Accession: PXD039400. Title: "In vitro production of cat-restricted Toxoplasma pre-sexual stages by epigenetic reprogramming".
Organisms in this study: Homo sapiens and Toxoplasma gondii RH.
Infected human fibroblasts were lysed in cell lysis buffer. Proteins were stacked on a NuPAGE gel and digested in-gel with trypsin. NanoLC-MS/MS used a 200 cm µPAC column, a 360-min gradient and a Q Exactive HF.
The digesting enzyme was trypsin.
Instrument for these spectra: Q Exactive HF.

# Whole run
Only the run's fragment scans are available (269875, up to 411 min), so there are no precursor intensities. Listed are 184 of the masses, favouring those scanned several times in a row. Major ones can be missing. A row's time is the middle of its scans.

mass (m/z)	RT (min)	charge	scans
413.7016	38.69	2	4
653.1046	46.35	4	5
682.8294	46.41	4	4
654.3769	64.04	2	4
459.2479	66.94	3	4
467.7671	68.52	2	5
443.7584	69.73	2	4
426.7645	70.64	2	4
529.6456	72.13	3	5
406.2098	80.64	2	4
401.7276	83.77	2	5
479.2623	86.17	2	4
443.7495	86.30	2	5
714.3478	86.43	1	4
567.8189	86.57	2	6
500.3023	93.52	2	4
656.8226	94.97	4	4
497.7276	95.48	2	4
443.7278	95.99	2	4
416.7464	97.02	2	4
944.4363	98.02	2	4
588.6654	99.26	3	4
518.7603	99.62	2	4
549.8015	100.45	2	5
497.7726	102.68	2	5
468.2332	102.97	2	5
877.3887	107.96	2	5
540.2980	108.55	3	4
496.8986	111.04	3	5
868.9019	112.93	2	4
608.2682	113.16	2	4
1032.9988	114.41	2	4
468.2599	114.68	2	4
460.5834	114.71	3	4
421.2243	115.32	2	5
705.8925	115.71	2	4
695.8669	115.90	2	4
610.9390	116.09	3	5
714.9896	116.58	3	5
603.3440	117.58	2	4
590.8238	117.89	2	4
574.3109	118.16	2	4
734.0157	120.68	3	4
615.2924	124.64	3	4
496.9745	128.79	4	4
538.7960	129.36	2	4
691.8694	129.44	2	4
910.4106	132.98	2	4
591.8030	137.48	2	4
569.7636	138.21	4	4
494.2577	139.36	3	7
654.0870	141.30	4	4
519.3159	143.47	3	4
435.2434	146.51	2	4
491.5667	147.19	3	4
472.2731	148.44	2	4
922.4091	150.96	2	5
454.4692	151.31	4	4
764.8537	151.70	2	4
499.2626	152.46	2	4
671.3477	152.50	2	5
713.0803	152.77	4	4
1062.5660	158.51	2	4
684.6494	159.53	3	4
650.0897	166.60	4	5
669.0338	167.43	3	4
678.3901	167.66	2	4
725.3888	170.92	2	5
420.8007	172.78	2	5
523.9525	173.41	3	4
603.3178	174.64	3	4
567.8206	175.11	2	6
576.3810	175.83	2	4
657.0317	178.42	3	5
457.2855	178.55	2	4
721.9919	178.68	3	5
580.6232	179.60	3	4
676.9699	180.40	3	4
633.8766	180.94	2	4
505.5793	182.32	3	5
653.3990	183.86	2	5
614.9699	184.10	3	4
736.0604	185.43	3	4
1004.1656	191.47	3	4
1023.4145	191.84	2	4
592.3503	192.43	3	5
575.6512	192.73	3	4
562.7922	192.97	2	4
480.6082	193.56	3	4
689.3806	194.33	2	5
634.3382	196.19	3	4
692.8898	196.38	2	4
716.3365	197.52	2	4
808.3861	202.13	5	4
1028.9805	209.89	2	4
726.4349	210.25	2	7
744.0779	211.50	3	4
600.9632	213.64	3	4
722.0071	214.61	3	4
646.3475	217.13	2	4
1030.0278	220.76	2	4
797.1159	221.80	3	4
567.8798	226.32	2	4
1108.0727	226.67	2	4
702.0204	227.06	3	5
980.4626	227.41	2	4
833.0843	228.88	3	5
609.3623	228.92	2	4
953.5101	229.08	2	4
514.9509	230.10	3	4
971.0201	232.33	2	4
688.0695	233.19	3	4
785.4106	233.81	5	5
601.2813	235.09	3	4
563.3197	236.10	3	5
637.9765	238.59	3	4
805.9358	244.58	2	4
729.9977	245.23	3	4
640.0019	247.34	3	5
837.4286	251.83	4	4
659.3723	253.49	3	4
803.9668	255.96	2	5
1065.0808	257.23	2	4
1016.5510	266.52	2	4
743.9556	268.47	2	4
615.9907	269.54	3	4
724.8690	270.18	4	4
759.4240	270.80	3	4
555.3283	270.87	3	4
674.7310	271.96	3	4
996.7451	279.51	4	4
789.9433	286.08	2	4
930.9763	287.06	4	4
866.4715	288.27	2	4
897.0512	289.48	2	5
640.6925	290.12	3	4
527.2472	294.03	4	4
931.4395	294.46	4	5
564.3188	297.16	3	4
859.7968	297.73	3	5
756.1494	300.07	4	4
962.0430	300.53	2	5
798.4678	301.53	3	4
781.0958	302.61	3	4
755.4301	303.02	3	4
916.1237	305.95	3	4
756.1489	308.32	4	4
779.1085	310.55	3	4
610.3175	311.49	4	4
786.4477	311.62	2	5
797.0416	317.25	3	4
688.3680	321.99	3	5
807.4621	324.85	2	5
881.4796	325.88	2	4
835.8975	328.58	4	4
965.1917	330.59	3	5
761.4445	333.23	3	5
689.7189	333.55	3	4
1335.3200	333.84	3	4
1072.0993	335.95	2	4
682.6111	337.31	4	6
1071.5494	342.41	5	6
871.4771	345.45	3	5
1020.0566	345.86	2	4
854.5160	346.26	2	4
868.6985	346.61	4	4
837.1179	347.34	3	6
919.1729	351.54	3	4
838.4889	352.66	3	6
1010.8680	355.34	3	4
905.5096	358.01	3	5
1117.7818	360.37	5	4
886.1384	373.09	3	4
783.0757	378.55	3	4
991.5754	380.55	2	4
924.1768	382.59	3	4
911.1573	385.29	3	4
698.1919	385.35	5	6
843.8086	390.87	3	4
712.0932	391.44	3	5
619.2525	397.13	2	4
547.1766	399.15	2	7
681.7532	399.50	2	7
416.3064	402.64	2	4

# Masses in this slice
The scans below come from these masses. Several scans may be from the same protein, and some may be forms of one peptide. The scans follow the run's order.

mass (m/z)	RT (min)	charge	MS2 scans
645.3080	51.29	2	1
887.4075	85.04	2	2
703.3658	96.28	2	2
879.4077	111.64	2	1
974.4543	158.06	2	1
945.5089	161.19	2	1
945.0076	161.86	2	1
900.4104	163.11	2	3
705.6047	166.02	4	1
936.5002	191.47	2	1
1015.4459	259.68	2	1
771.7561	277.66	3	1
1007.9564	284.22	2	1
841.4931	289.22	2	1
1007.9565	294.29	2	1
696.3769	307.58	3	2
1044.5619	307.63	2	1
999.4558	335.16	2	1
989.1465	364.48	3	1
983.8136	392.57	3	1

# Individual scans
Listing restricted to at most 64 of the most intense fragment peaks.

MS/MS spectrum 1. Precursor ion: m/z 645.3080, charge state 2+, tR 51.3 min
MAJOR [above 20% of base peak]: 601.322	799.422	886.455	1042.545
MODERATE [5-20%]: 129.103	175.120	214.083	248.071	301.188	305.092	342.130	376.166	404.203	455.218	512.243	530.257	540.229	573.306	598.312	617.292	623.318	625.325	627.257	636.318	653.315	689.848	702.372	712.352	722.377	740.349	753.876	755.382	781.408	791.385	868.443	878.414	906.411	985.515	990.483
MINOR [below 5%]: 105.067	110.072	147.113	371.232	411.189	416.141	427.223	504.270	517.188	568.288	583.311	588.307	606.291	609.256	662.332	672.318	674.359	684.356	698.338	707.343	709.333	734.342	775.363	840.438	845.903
Ions assigned: y1 (147.113), y4 (504.270), y5 (601.322), y6 (702.372), y7 (799.422), y8 (886.455), y9 (985.515), y10 (1042.545), b2 (248.071), b3 (305.092), y1-H2O (129.103), y3-H2O (371.232), y5-H2O (583.311), y6-H2O (684.356), y7-H2O (781.408), y8-H2O (868.443), int PDE (342.130), int PTPD (411.189), int PDEI (455.218), int PTPDE (540.229), int PTPDEI (653.315)
Shortlist: {"SC[Carbamidomethyl]GVSPTPDEIK": "firm, 99%"}
Protein: Calmodulin (BN1205_016670, A0A0F7UZ05, Toxoplasma gondii)

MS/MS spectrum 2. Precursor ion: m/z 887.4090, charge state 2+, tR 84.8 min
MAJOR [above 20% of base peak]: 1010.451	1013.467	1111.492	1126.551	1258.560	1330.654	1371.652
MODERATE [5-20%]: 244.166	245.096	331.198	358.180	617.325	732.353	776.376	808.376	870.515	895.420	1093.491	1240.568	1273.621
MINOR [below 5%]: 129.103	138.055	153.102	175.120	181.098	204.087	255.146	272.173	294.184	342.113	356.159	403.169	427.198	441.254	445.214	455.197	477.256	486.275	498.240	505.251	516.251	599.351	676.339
Ions assigned: y2 (244.166), y3 (331.198), y6 (617.325), y7 (732.353), y8 (895.420), y9 (1010.451), y10 (1111.492), y11 (1258.560), y12 (1371.652), y14^2 (808.376), b4 (403.169), b5 (516.251), y1-H2O (129.103), y10-H2O (1093.491), y11-H2O (1240.568), y14-CH4SO^2 (776.376), b5-H2O (498.240), int PM[Oxidation] (245.096), int PM[Oxidation]L (358.180), int SPM[Oxidation]L (445.214), int PM[Oxidation]LF (505.251)
Shortlist: {"ASPM[Oxidation]LFTDYDNTASPK": "firm, 98%"}
Protein: Microprotein domain-containing protein (BN1205_039950, A0A0F7URN7, Toxoplasma gondii)

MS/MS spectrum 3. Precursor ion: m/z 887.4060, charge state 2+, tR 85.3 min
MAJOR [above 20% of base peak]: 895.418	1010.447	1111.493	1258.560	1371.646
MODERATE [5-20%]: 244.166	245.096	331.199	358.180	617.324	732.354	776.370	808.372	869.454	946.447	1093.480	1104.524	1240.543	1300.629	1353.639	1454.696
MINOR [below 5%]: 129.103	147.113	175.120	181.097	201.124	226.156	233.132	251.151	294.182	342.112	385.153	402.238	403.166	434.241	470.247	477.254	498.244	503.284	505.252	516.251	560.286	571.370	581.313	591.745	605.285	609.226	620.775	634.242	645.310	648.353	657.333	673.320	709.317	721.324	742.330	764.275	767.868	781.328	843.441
Same precursor as scan 2. Shared peaks include scan 2's y6, y7, y8, y9, y10, y11, y12 and y14^2.
Ions assigned: y1 (147.113), y2 (244.166), y3 (331.199), y4 (402.238), y5 (503.284), y6 (617.324), y7 (732.354), y8 (895.418), y9 (1010.447), y10 (1111.493), y11 (1258.560), y12 (1371.646), y14^2 (808.372), b4 (403.166), b5 (516.251), y1-H2O (129.103), y2-H2O (226.156), y10-H2O (1093.480), y11-H2O (1240.543), y11-H2O^2 (620.775), y12-H2O (1353.639), y14-CH4SO^2 (776.370), b4-H2O (385.153), b5-H2O (498.244), b6-H2O (645.310), int PM[Oxidation] (245.096), int PM[Oxidation]L (358.180), int PM[Oxidation]LF (505.252), int PM[Oxidation]LFTD (721.324)
Shortlist: {"ASPM[Oxidation]LFTDYDNTASPK": "firm, 98%"}
Protein: Microprotein domain-containing protein (BN1205_039950, A0A0F7URN7, Toxoplasma gondii)

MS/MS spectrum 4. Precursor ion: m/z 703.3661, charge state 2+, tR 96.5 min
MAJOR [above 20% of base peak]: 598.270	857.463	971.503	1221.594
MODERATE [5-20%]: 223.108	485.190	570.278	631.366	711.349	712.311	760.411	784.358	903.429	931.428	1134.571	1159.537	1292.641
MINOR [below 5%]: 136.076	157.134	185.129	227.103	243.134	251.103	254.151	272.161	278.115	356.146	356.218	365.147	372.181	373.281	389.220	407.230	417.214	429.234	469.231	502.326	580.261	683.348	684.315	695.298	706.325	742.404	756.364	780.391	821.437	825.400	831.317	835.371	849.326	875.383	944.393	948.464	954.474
Ions assigned: y3 (373.281), y4 (502.326), y5 (631.366), y6 (760.411), y7 (857.463), y7^2 (429.234), y8 (971.503), y9 (1134.571), y10 (1221.594), y11 (1292.641), b2 (185.129), b3 (272.161), y6-H2O (742.404), y8-NH3 (954.474), b3-H2O (254.151), b4-H2O (417.214), a2 (157.134), int SY-CO (223.108), int PE (227.103), int EL (243.134), int SY (251.103), int YN (278.115), int PEE (356.146), int ELI (356.218), int SYN (365.147), int PEEE (485.190), int PEEEL (598.270), imm. Y (136.076)
Shortlist: {"LASYNPEEELIK": "firm, 99%"}
Protein: Calmodulin (BN1205_016670, A0A0F7UZ05, Toxoplasma gondii)

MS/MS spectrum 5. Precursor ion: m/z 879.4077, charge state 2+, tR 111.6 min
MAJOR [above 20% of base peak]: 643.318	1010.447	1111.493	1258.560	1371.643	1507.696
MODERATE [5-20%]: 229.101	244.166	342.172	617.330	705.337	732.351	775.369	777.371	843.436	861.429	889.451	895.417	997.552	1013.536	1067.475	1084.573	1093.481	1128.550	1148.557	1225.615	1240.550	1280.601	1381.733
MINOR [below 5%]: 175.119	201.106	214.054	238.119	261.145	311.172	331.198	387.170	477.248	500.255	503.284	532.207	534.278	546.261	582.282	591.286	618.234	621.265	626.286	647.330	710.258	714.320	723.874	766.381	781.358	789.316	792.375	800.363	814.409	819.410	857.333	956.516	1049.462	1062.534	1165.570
Against scan 3, this peptide measures about 16.00 Da lighter. Shared peaks include that scan's y5, y6, y7, y8, y9, y10, y11 and y12. Moved by the same mass: scan 3's b4 to 387.170, b5 to 500.255.
Ions assigned: y2 (244.166), y3 (331.198), y5 (503.284), y6 (617.330), y7 (732.351), y8 (895.417), y9 (1010.447), y10 (1111.493), y11 (1258.560), y12 (1371.643), b4 (387.170), b5 (500.255), b6 (647.330), y10-H2O (1093.481), y11-H2O (1240.550), y11-NH3^2 (621.265), b3-H2O (238.119), int PM-CO (201.106), int PM (229.101)
Shortlist: {"ASPMLFTDYDNTASPK": "firm, 99%"}
Protein: Microprotein domain-containing protein (BN1205_039950, A0A0F7URN7, Toxoplasma gondii)

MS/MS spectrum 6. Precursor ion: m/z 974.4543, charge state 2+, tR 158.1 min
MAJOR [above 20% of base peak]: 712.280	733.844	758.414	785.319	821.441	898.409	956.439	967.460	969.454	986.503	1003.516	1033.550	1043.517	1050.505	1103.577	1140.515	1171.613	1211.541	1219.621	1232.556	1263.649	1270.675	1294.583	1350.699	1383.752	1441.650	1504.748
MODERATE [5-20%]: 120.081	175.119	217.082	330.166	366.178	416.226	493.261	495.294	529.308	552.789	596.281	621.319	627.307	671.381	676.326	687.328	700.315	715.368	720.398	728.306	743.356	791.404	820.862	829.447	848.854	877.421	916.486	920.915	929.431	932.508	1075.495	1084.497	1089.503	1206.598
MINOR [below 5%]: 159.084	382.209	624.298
Ions assigned: y1 (175.119), y5 (728.306), y6 (785.319), y7 (898.409), y8 (969.454), y10 (1140.515), y11 (1211.541), b2 (217.082), b3 (330.166), b10 (1050.505), y12-CH4SO (1294.583), y13-CH4SO (1441.650), b10-CH4SO (986.503), imm. F (120.081)
Shortlist: {"SELIFM[Oxidation]AGNALGYC[Carbamidomethyl]TER": "firm, 99%"}
Protein: Microprotein domain-containing protein (BN1205_039950, A0A0F7URN7, Toxoplasma gondii)

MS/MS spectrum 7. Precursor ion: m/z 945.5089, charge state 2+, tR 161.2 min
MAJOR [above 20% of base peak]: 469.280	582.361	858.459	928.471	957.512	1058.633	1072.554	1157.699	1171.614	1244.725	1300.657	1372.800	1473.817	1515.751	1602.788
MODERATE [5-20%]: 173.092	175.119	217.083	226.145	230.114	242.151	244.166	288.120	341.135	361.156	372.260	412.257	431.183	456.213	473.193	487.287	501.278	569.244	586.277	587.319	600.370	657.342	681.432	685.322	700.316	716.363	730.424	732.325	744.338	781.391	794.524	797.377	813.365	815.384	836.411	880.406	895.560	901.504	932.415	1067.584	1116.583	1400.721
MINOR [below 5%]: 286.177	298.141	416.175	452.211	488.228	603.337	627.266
Ions assigned: y2 (244.166), y4 (412.257), y5 (469.280), y6 (582.361), y7 (681.432), y8 (794.524), y9 (895.560), y10 (1058.633), y11 (1157.699), y12 (1244.725), y13 (1372.800), y14 (1473.817), y17^2 (901.504), b2 (217.083), b3 (288.120), b4 (416.175), b7 (732.325), b6-H2O (627.266), b8-H2O (813.365)
Shortlist: {"SEAQTQSVYTLVLGPAPK via the M+1 peak": "firm, 99%"}
Protein: SAG-related sequence SRS11 (TGRH88_022160, Q9XYH0, Toxoplasma gondii)

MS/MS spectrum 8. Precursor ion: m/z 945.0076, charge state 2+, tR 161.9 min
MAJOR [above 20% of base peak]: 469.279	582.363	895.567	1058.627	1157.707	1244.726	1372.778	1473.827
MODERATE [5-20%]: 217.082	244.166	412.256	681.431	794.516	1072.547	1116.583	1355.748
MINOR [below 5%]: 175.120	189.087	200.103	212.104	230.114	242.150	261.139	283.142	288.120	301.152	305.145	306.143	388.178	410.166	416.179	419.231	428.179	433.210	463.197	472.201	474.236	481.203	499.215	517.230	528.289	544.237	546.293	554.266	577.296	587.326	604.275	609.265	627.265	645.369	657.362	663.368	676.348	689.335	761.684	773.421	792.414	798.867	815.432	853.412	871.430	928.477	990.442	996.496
Ions assigned: y2 (244.166), y4 (412.256), y5 (469.279), y6 (582.363), y7 (681.431), y8 (794.516), y9 (895.567), y10 (1058.627), y11 (1157.707), y12 (1244.726), y13 (1372.778), y14 (1473.827), b2 (217.082), b3 (288.120), b4 (416.179), b5 (517.230), b5-H2O (499.215), a2 (189.087), int AQ (200.103), int QT-H2O (212.104), int QT (230.114), int AQT-H2O (283.142), int AQT (301.152)
Shortlist: {"SEAQTQSVYTLVLGPAPK": "firm, 99%"}
Protein: SAG-related sequence SRS11 (TGRH88_022160, Q9XYH0, Toxoplasma gondii)

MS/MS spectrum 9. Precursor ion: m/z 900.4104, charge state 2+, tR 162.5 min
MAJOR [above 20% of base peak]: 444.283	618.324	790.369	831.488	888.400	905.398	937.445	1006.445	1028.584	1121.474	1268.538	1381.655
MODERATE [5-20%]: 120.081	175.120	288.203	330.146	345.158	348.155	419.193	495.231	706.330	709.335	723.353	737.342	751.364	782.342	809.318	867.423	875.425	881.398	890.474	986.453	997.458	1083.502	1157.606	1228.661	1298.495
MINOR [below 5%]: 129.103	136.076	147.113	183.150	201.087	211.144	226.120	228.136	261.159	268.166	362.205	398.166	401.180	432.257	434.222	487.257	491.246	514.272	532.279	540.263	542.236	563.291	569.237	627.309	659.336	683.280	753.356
Ions assigned: y1 (175.120), y4 (432.257), y6 (618.324), y8 (790.369), y9 (905.398), y10 (1006.445), y11 (1121.474), y12 (1268.538), b2 (201.087), b3 (348.155), b4 (419.193), b5 (532.279), b3-H2O (330.146), b4-H2O (401.180), b5-H2O (514.272), int LF (261.159), imm. F (120.081)
Shortlist: {"EAFALFDTDGDGEISGR": "firm, 99%"}
Protein: Calmodulin (BN1205_016670, A0A0F7UZ05, Toxoplasma gondii)

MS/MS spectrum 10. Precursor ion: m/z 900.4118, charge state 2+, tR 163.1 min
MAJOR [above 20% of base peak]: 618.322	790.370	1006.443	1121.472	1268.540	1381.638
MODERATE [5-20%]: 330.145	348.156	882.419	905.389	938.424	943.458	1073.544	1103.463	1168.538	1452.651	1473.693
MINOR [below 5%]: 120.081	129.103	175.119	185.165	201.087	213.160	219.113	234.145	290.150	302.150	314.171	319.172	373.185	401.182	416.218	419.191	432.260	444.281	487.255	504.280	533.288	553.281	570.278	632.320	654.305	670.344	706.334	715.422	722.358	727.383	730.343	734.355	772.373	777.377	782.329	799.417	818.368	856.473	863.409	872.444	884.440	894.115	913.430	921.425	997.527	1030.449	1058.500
The same precursor as scan 9. Recurring here: that scan's y1, y4, y6, y8, y9, y10, y11 and y12.
Ions assigned: y1 (175.119), y3 (319.172), y4 (432.260), y6 (618.322), y8 (790.370), y9 (905.389), y10 (1006.443), y11 (1121.472), y12 (1268.540), y13 (1381.638), y14 (1452.651), b2 (201.087), b3 (348.156), b4 (419.191), y3-NH3 (302.150), y11-H2O (1103.463), b3-H2O (330.145), b4-H2O (401.182), int AF (219.113), int AFA (290.150), imm. F (120.081)
Shortlist: {"EAFALFDTDGDGEISGR": "firm, 99%"}
Protein: Calmodulin (BN1205_016670, A0A0F7UZ05, Toxoplasma gondii)

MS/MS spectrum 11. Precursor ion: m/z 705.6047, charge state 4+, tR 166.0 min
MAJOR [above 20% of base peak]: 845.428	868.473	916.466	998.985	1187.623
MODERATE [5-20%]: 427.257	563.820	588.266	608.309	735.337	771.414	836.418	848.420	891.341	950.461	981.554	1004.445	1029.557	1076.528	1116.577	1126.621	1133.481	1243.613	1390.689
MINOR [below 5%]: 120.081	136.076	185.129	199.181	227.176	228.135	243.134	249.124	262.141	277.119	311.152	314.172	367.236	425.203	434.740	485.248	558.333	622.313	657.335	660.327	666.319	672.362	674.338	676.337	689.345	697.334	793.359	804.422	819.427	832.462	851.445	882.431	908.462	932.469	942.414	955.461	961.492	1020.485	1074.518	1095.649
Ions assigned: y2 (262.141), y3 (425.203), y4 (588.266), y5 (735.337), y6 (848.420), y7 (961.492), y8 (1076.528), y10^2 (660.327), y11 (1390.689), y16^2 (950.461), y17^2 (998.985), y17^3 (666.319), b2 (228.135), b12 (1243.613), b12^2 (622.313), b21^2 (1116.577), imm. F (120.081), imm. Y (136.076)
Shortlist: {"VQQADAPLPHDASVADKDLLFYYDK": "firm, 99%"}
Protein: DNA primase (BN1205_073710, B9QB24, Toxoplasma gondii)

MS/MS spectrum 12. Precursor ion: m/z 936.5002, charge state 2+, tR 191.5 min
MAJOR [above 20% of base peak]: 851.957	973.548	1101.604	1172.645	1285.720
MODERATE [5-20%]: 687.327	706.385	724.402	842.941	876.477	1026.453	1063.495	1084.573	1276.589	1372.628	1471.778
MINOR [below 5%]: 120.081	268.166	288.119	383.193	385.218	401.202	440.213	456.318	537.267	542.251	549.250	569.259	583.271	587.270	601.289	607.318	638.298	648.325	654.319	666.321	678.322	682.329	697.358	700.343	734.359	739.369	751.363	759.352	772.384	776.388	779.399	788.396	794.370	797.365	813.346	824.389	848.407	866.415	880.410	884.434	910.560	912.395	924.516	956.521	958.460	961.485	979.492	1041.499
Ions assigned: y5 (607.318), y6 (706.385), y8 (876.477), y9 (973.548), y10 (1101.604), y11 (1172.645), y12 (1285.720), y14 (1471.778), b4 (401.202), b6 (587.270), b7 (700.343), y9-NH3 (956.521), y10-NH3 (1084.573), b4-H2O (383.193), b5-H2O (440.213), b6-H2O (569.259), b7-H2O (682.329), b10-NH3 (979.492), int PGL (268.166), int TGE (288.119), imm. F (120.081)
Shortlist: {"EAVTGEIAQPGLVGEVFR": "good, 90%"}
Protein: Ubiquitin thioesterase OTU (TGVEG_277990, B9QMU5, Toxoplasma gondii)
Probably mixed in: KVEETQGEGTAEQSAPAVPEPPNIDELSIPELHTK (4+, m/z 935.97): y3 (385.218), y6 (724.402), b7 (772.384), y8 (924.516)

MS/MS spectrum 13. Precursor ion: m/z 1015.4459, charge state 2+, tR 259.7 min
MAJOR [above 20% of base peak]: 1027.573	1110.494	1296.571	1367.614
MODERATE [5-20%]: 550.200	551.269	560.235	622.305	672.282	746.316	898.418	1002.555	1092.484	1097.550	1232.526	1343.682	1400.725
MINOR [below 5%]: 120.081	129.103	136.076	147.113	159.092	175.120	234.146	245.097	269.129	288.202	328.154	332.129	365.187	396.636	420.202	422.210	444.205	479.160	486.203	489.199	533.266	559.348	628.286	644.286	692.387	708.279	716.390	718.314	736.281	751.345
Ions assigned: y1 (147.113), y2 (234.146), y3 (365.187), y4 (551.269), y5 (622.305), y6 (751.345), y7 (898.418), y9 (1110.494), y10 (1296.571), y11 (1367.614), y1-H2O (129.103), y9-H2O (1092.484), int PM[Oxidation] (245.097), int PM[Oxidation]S (332.129), int PDFE (489.199), int PM[Oxidation]SM[Oxidation]A (550.200), int PDFEA (560.235), int PM[Oxidation]SM[Oxidation]AW (736.281), int PDFEAW (746.316), imm. F (120.081), imm. W (159.092)
Shortlist: {"ALPM[Oxidation]SM[Oxidation]AWPDFEAWMSK": "firm, 99%"}
Protein: Calmodulin (BN1205_016670, A0A0F7UZ05, Toxoplasma gondii)

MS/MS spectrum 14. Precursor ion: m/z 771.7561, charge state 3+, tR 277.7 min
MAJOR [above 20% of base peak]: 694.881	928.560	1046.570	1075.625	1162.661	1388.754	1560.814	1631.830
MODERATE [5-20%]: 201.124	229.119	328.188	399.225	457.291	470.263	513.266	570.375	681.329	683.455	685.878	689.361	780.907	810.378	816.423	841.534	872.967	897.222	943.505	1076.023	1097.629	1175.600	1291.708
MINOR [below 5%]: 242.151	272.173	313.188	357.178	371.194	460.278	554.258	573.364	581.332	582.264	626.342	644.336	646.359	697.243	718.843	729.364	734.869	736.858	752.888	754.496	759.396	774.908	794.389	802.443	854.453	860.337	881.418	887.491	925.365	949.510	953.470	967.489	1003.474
Ions assigned: y2 (272.173), y4 (457.291), y5 (570.375), y6 (683.455), y7 (754.496), y8 (841.534), y9 (928.560), y10 (1075.625), y11 (1162.661), y12 (1291.708), y12^2 (646.359), y13 (1388.754), y13^2 (694.881), y15 (1560.814), y15^2 (780.907), y16 (1631.830), y16^2 (816.423), y17^2 (872.967), b2 (229.119), b3 (328.188), b4 (399.225), b5 (470.263), y13-H2O^2 (685.878), y19-NH3^2 (949.510), a2 (201.124), int VAA (242.151), int IAGD (357.178)
Shortlist: {"DLVAAVIAGDPESFSSAILGKPR": "firm, 99%"}
Protein: Ubiquitin thioesterase OTU (TGVEG_277990, B9QMU5, Toxoplasma gondii)

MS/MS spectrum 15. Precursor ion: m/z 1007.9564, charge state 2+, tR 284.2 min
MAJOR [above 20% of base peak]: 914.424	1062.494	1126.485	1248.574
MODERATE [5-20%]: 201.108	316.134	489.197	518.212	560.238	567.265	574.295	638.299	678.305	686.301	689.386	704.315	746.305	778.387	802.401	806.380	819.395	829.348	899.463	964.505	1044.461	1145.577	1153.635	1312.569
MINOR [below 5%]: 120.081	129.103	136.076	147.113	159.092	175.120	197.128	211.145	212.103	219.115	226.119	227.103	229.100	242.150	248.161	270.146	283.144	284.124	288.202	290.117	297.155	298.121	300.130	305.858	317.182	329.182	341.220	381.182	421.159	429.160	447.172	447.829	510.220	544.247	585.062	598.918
Ions assigned: y1 (147.113), y3 (381.182), y4 (567.265), y5 (638.299), y7 (914.424), y9 (1126.485), y10 (1312.569), y1-H2O (129.103), y3-CH4SO (317.182), y9-CH4SO (1062.494), y10-CH4SO (1248.574), int SMA (290.117), int PMS-H2O (298.121), int PMS (316.134), int MSMA (421.159), int PMSM (447.172), int PDFE (489.197), int PMSMA (518.212), int PDFEA (560.238), imm. F (120.081), imm. W (159.092)
Shortlist: {"ALPMSMAWPDFEAWM[Oxidation]SK via the M+1 peak": "fair, 75%"}
Protein: Calmodulin (BN1205_016670, A0A0F7UZ05, Toxoplasma gondii), if the peptide is right

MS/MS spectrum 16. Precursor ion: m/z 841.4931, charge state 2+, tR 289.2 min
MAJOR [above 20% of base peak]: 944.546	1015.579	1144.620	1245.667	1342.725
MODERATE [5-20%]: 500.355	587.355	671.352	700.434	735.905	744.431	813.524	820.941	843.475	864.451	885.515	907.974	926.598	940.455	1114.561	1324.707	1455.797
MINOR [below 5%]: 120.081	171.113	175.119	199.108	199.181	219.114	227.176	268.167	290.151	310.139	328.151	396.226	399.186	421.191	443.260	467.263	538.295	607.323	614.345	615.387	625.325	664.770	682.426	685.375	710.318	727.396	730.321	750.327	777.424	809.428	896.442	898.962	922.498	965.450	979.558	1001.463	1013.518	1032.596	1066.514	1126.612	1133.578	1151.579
Ions assigned: y1 (175.119), y4 (500.355), y5 (615.387), y6 (744.431), y8 (944.546), y9 (1015.579), y10 (1144.620), y11 (1245.667), y12 (1342.725), y13 (1455.797), b2 (227.176), y6-NH3 (727.396), y10-H2O (1126.612), y12-H2O (1324.707), a2 (199.181), int PT-CO (171.113), int PT (199.108), int PTE-H2O (310.139), int PTE (328.151), int PTEA (399.186)
Shortlist: {"LILPTEATVEDLLVR": "firm, 99%"}
Protein: Ubiquitin thioesterase OTU (TGVEG_277990, B9QMU5, Toxoplasma gondii)

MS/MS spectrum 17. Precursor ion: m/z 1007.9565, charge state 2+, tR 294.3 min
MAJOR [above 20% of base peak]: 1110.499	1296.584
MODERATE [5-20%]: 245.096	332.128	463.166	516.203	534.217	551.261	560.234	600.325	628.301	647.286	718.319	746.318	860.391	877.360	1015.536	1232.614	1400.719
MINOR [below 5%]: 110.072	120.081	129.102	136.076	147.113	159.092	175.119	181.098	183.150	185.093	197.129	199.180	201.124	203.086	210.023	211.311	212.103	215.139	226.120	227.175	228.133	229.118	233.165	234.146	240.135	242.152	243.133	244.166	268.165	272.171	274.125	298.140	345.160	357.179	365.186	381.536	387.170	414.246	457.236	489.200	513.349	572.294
Ions assigned: y1 (147.113), y2 (234.146), y3 (365.186), y4 (551.261), y9 (1110.499), y10 (1296.584), b6 (647.286), b7 (718.319), y1-H2O (129.102), int EAW (387.170), int PMSM[Oxidation] (463.166), int PDFE (489.200), int PDFEA (560.234), int PDFEAW (746.318), imm. F (120.081), imm. W (159.092)
Shortlist: {"ALPMSM[Oxidation]AWPDFEAWMSK via the M+1 peak": "tentative, 45%", "ALPM[Oxidation]SMAWPDFEAWMSK via the M+1 peak": "speculative, 35%"}
These differ only in where the modification sits.
Protein: Calmodulin (BN1205_016670, A0A0F7UZ05, Toxoplasma gondii), if the peptide is right

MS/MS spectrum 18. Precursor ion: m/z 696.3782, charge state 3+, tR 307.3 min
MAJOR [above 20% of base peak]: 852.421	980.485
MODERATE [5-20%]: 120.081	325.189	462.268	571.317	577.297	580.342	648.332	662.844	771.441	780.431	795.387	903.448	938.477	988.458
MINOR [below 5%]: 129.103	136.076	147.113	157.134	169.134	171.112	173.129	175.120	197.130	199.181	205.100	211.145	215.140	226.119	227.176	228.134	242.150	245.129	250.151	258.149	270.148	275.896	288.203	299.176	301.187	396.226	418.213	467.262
Ions assigned: y1 (175.120), y4 (462.268), y5 (577.297), y6 (648.332), y8 (852.421), y9 (980.485), b2 (215.140), y2-NH3 (245.129), b2-H2O (197.130), int VA (171.112), int PQ (226.119), int QV (228.134), int LQ (242.150), int PQV (325.189), int PQVA (396.226), int PQVAA (467.262), imm. F (120.081)
Shortlist: {"ITPQVAALAELQGFADTVSR": "good, 90%"}
Protein: Mitochondrial import inner membrane translocase subunit (BN1205_073530, B9QB16, Toxoplasma gondii)

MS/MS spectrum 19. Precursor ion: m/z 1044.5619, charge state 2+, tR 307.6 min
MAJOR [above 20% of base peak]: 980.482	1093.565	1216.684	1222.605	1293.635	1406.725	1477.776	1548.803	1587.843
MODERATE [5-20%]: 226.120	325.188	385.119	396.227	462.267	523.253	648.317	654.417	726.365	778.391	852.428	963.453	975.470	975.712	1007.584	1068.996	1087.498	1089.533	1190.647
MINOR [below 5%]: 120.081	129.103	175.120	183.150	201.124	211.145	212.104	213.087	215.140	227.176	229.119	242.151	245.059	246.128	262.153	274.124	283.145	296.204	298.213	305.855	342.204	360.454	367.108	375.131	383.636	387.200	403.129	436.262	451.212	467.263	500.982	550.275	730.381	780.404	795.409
Ions assigned: y1 (175.120), y2 (262.153), y4 (462.267), y7 (795.409), y8 (852.428), y9 (980.482), y10 (1093.565), y11 (1222.605), y12 (1293.635), y13 (1406.725), y14 (1477.776), y15 (1548.803), b2 (215.140), y9-NH3 (963.453), y14-H2O^2 (730.381), int TV (201.124), int PQ (226.120), int LQ (242.151), int PQV (325.188), int PQVA (396.227), int PQVAA (467.263), imm. F (120.081)
Shortlist: {"ITPQVAALAELQGFADTVSR via the M+1 peak": "firm, 98%"}
Protein: Mitochondrial import inner membrane translocase subunit (BN1205_073530, B9QB16, Toxoplasma gondii)

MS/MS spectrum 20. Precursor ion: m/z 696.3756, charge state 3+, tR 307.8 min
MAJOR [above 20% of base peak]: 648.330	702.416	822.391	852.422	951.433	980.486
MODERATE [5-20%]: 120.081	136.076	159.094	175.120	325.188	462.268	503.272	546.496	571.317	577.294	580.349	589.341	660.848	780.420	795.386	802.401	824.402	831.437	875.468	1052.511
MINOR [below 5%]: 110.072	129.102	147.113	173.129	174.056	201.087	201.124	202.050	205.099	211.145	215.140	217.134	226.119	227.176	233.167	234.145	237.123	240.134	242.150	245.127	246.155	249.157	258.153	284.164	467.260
The same precursor as scan 18. Shared peaks include scan 18's b2, y1, y4, y5, y6, y8 and y9.
Ions assigned: y1 (175.120), y4 (462.268), y5 (577.294), y6 (648.330), y8 (852.422), y9 (980.486), b2 (215.140), y2-NH3 (245.127), int TV-CO (173.129), int AE (201.087), int TV (201.124), int GF (205.099), int PQ (226.119), int LQ (242.150), int PQV (325.188), int PQVAA (467.260), int PQVAAL (580.349), imm. F (120.081)
Shortlist: {"ITPQVAALAELQGFADTVSR": "good, 90%"}
Protein: Mitochondrial import inner membrane translocase subunit (BN1205_073530, B9QB16, Toxoplasma gondii)

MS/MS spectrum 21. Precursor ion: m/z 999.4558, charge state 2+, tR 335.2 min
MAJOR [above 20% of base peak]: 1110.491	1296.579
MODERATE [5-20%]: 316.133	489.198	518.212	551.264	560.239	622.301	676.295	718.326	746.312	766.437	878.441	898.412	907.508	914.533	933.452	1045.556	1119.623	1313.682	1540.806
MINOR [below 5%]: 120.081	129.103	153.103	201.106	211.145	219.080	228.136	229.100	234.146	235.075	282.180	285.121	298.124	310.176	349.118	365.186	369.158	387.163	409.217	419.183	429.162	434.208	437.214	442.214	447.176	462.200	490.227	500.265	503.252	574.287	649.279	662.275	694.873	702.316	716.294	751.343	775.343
Against scan 13, this peptide measures about 31.98 Da lighter. The peaks in common include scan 13's y2, y3, y4, y5, y6, y7, y9 and y10.
Ions assigned: y2 (234.146), y3 (365.186), y4 (551.264), y5 (622.301), y6 (751.343), y7 (898.412), y9 (1110.491), y10 (1296.579), b3 (282.180), y1-H2O (129.103), int PM-CO (201.106), int LP (211.145), int MS (219.080), int PM (229.100), int PMS-H2O (298.124), int PMS (316.133), int EAW-H2O (369.158), int EAW (387.163), int PMSM (447.176), int PDFE (489.198), int PMSMA (518.212), int PDFEA (560.239), int PDFEAW (746.312), imm. F (120.081)
Shortlist: {"ALPMSMAWPDFEAWMSK": "firm, 99%"}
Protein: Calmodulin (BN1205_016670, A0A0F7UZ05, Toxoplasma gondii)

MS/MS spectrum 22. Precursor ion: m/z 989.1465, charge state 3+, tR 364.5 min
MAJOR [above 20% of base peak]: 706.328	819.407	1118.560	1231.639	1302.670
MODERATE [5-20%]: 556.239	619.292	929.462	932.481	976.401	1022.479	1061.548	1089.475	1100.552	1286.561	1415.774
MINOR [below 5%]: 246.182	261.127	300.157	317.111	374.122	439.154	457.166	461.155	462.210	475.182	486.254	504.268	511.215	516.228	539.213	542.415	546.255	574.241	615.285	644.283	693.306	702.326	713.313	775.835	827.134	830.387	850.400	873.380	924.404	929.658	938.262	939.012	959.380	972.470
Ions assigned: y2 (246.182), y4 (504.268), y5 (619.292), y6 (706.328), y7 (819.407), y8 (932.481), y9 (1061.548), y10 (1118.560), y11 (1231.639), y12 (1302.670), y13 (1415.774), b3 (317.111), b5 (475.182), b6 (574.241), b10 (976.401), b11 (1089.475), y4-H2O (486.254), y10-H2O (1100.552), b5-H2O (457.166), b6-H2O (556.239), b13-H2O (1286.561), a6 (546.255), int M[Oxidation]L (261.127), int LGE (300.157), int DEE (374.122), int SDEE (461.155)
Shortlist: {"SNDGTVSADELSQVM[Oxidation]LALGELLSDEEVK": "firm, 99%"}
Protein: Calmodulin (BN1205_016670, A0A0F7UZ05, Toxoplasma gondii)

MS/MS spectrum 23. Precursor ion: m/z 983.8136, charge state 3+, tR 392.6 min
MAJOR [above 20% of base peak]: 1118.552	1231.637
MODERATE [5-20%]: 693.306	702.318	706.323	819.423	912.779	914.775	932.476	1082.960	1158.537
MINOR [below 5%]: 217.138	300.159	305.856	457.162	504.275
Against scan 22, the neutral mass is about 16.00 Da lighter. Recurring here: that scan's y4, y6, y7, y8, y10 and y11.
Ions assigned: y4 (504.275), y6 (706.323), y7 (819.423), y8 (932.476), y10 (1118.552), y11 (1231.637), b5-H2O (457.162)
Shortlist: {"SNDGTVSADELSQVMLALGELLSDEEVK": "tentative, 60%"}
Protein: Calmodulin (BN1205_016670, A0A0F7UZ05, Toxoplasma gondii), if the peptide is right

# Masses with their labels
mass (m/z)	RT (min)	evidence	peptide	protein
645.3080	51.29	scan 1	SC[Carbamidomethyl]GVSPTPDEIK	Calmodulin (A0A0F7UZ05)
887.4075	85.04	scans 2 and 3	ASPM[Oxidation]LFTDYDNTASPK	Microprotein domain-containing protein (A0A0F7URN7)
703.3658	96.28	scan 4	LASYNPEEELIK	Calmodulin (A0A0F7UZ05)
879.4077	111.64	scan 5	ASPMLFTDYDNTASPK	Microprotein domain-containing protein (A0A0F7URN7)
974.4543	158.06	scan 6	SELIFM[Oxidation]AGNALGYC[Carbamidomethyl]TER	Microprotein domain-containing protein (A0A0F7URN7)
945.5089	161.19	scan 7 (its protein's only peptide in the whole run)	SEAQTQSVYTLVLGPAPK via the M+1 peak	SAG-related sequence SRS11 (Q9XYH0) (rests on one peptide)
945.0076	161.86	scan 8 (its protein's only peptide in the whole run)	SEAQTQSVYTLVLGPAPK	SAG-related sequence SRS11 (Q9XYH0) (rests on one peptide)
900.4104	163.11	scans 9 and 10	EAFALFDTDGDGEISGR	Calmodulin (A0A0F7UZ05)
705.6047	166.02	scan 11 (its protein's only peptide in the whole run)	VQQADAPLPHDASVADKDLLFYYDK	DNA primase (B9QB24) (rests on one peptide)
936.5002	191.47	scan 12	EAVTGEIAQPGLVGEVFR	Ubiquitin thioesterase OTU (B9QMU5)
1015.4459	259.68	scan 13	ALPM[Oxidation]SM[Oxidation]AWPDFEAWMSK	Calmodulin (A0A0F7UZ05)
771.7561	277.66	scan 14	DLVAAVIAGDPESFSSAILGKPR	Ubiquitin thioesterase OTU (B9QMU5)
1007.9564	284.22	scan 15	ALPMSMAWPDFEAWM[Oxidation]SK via the M+1 peak (uncertain)	Calmodulin (A0A0F7UZ05), if the peptide is right
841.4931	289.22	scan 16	LILPTEATVEDLLVR	Ubiquitin thioesterase OTU (B9QMU5)
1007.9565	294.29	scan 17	ALPMSM[Oxidation]AWPDFEAWMSK via the M+1 peak (only a guess)	Calmodulin (A0A0F7UZ05), if the peptide is right
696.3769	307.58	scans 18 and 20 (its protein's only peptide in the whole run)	ITPQVAALAELQGFADTVSR	Mitochondrial import inner membrane translocase subunit (B9QB16) (rests on one peptide)
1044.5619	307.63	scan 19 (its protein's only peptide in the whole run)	ITPQVAALAELQGFADTVSR via the M+1 peak	Mitochondrial import inner membrane translocase subunit (B9QB16) (rests on one peptide)
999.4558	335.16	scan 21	ALPMSMAWPDFEAWMSK	Calmodulin (A0A0F7UZ05)
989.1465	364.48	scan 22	SNDGTVSADELSQVM[Oxidation]LALGELLSDEEVK	Calmodulin (A0A0F7UZ05)
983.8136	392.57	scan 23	SNDGTVSADELSQVMLALGELLSDEEVK (uncertain)	Calmodulin (A0A0F7UZ05), if the peptide is right

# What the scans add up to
- Scans 1, 4, 9, 10, 13, 21 and 22: 5 peptides of Calmodulin (BN1205_016670, A0A0F7UZ05, Toxoplasma gondii). These scans cover residues 9-25, 33-61, 63-74 and 82-109 of its 134 residues. Scans 15, 17 and 23 may belong here too.
- Scans 2, 3, 5 and 6: 2 peptides of Microprotein domain-containing protein (BN1205_039950, A0A0F7URN7, Toxoplasma gondii). These scans cover residues 96-128 of its 205 residues.
- Scans 12, 14 and 16: 3 peptides of Ubiquitin thioesterase OTU (TGVEG_277990, B9QMU5, Toxoplasma gondii). These scans cover residues 14-28, 241-258 and 287-309 of its 506 residues.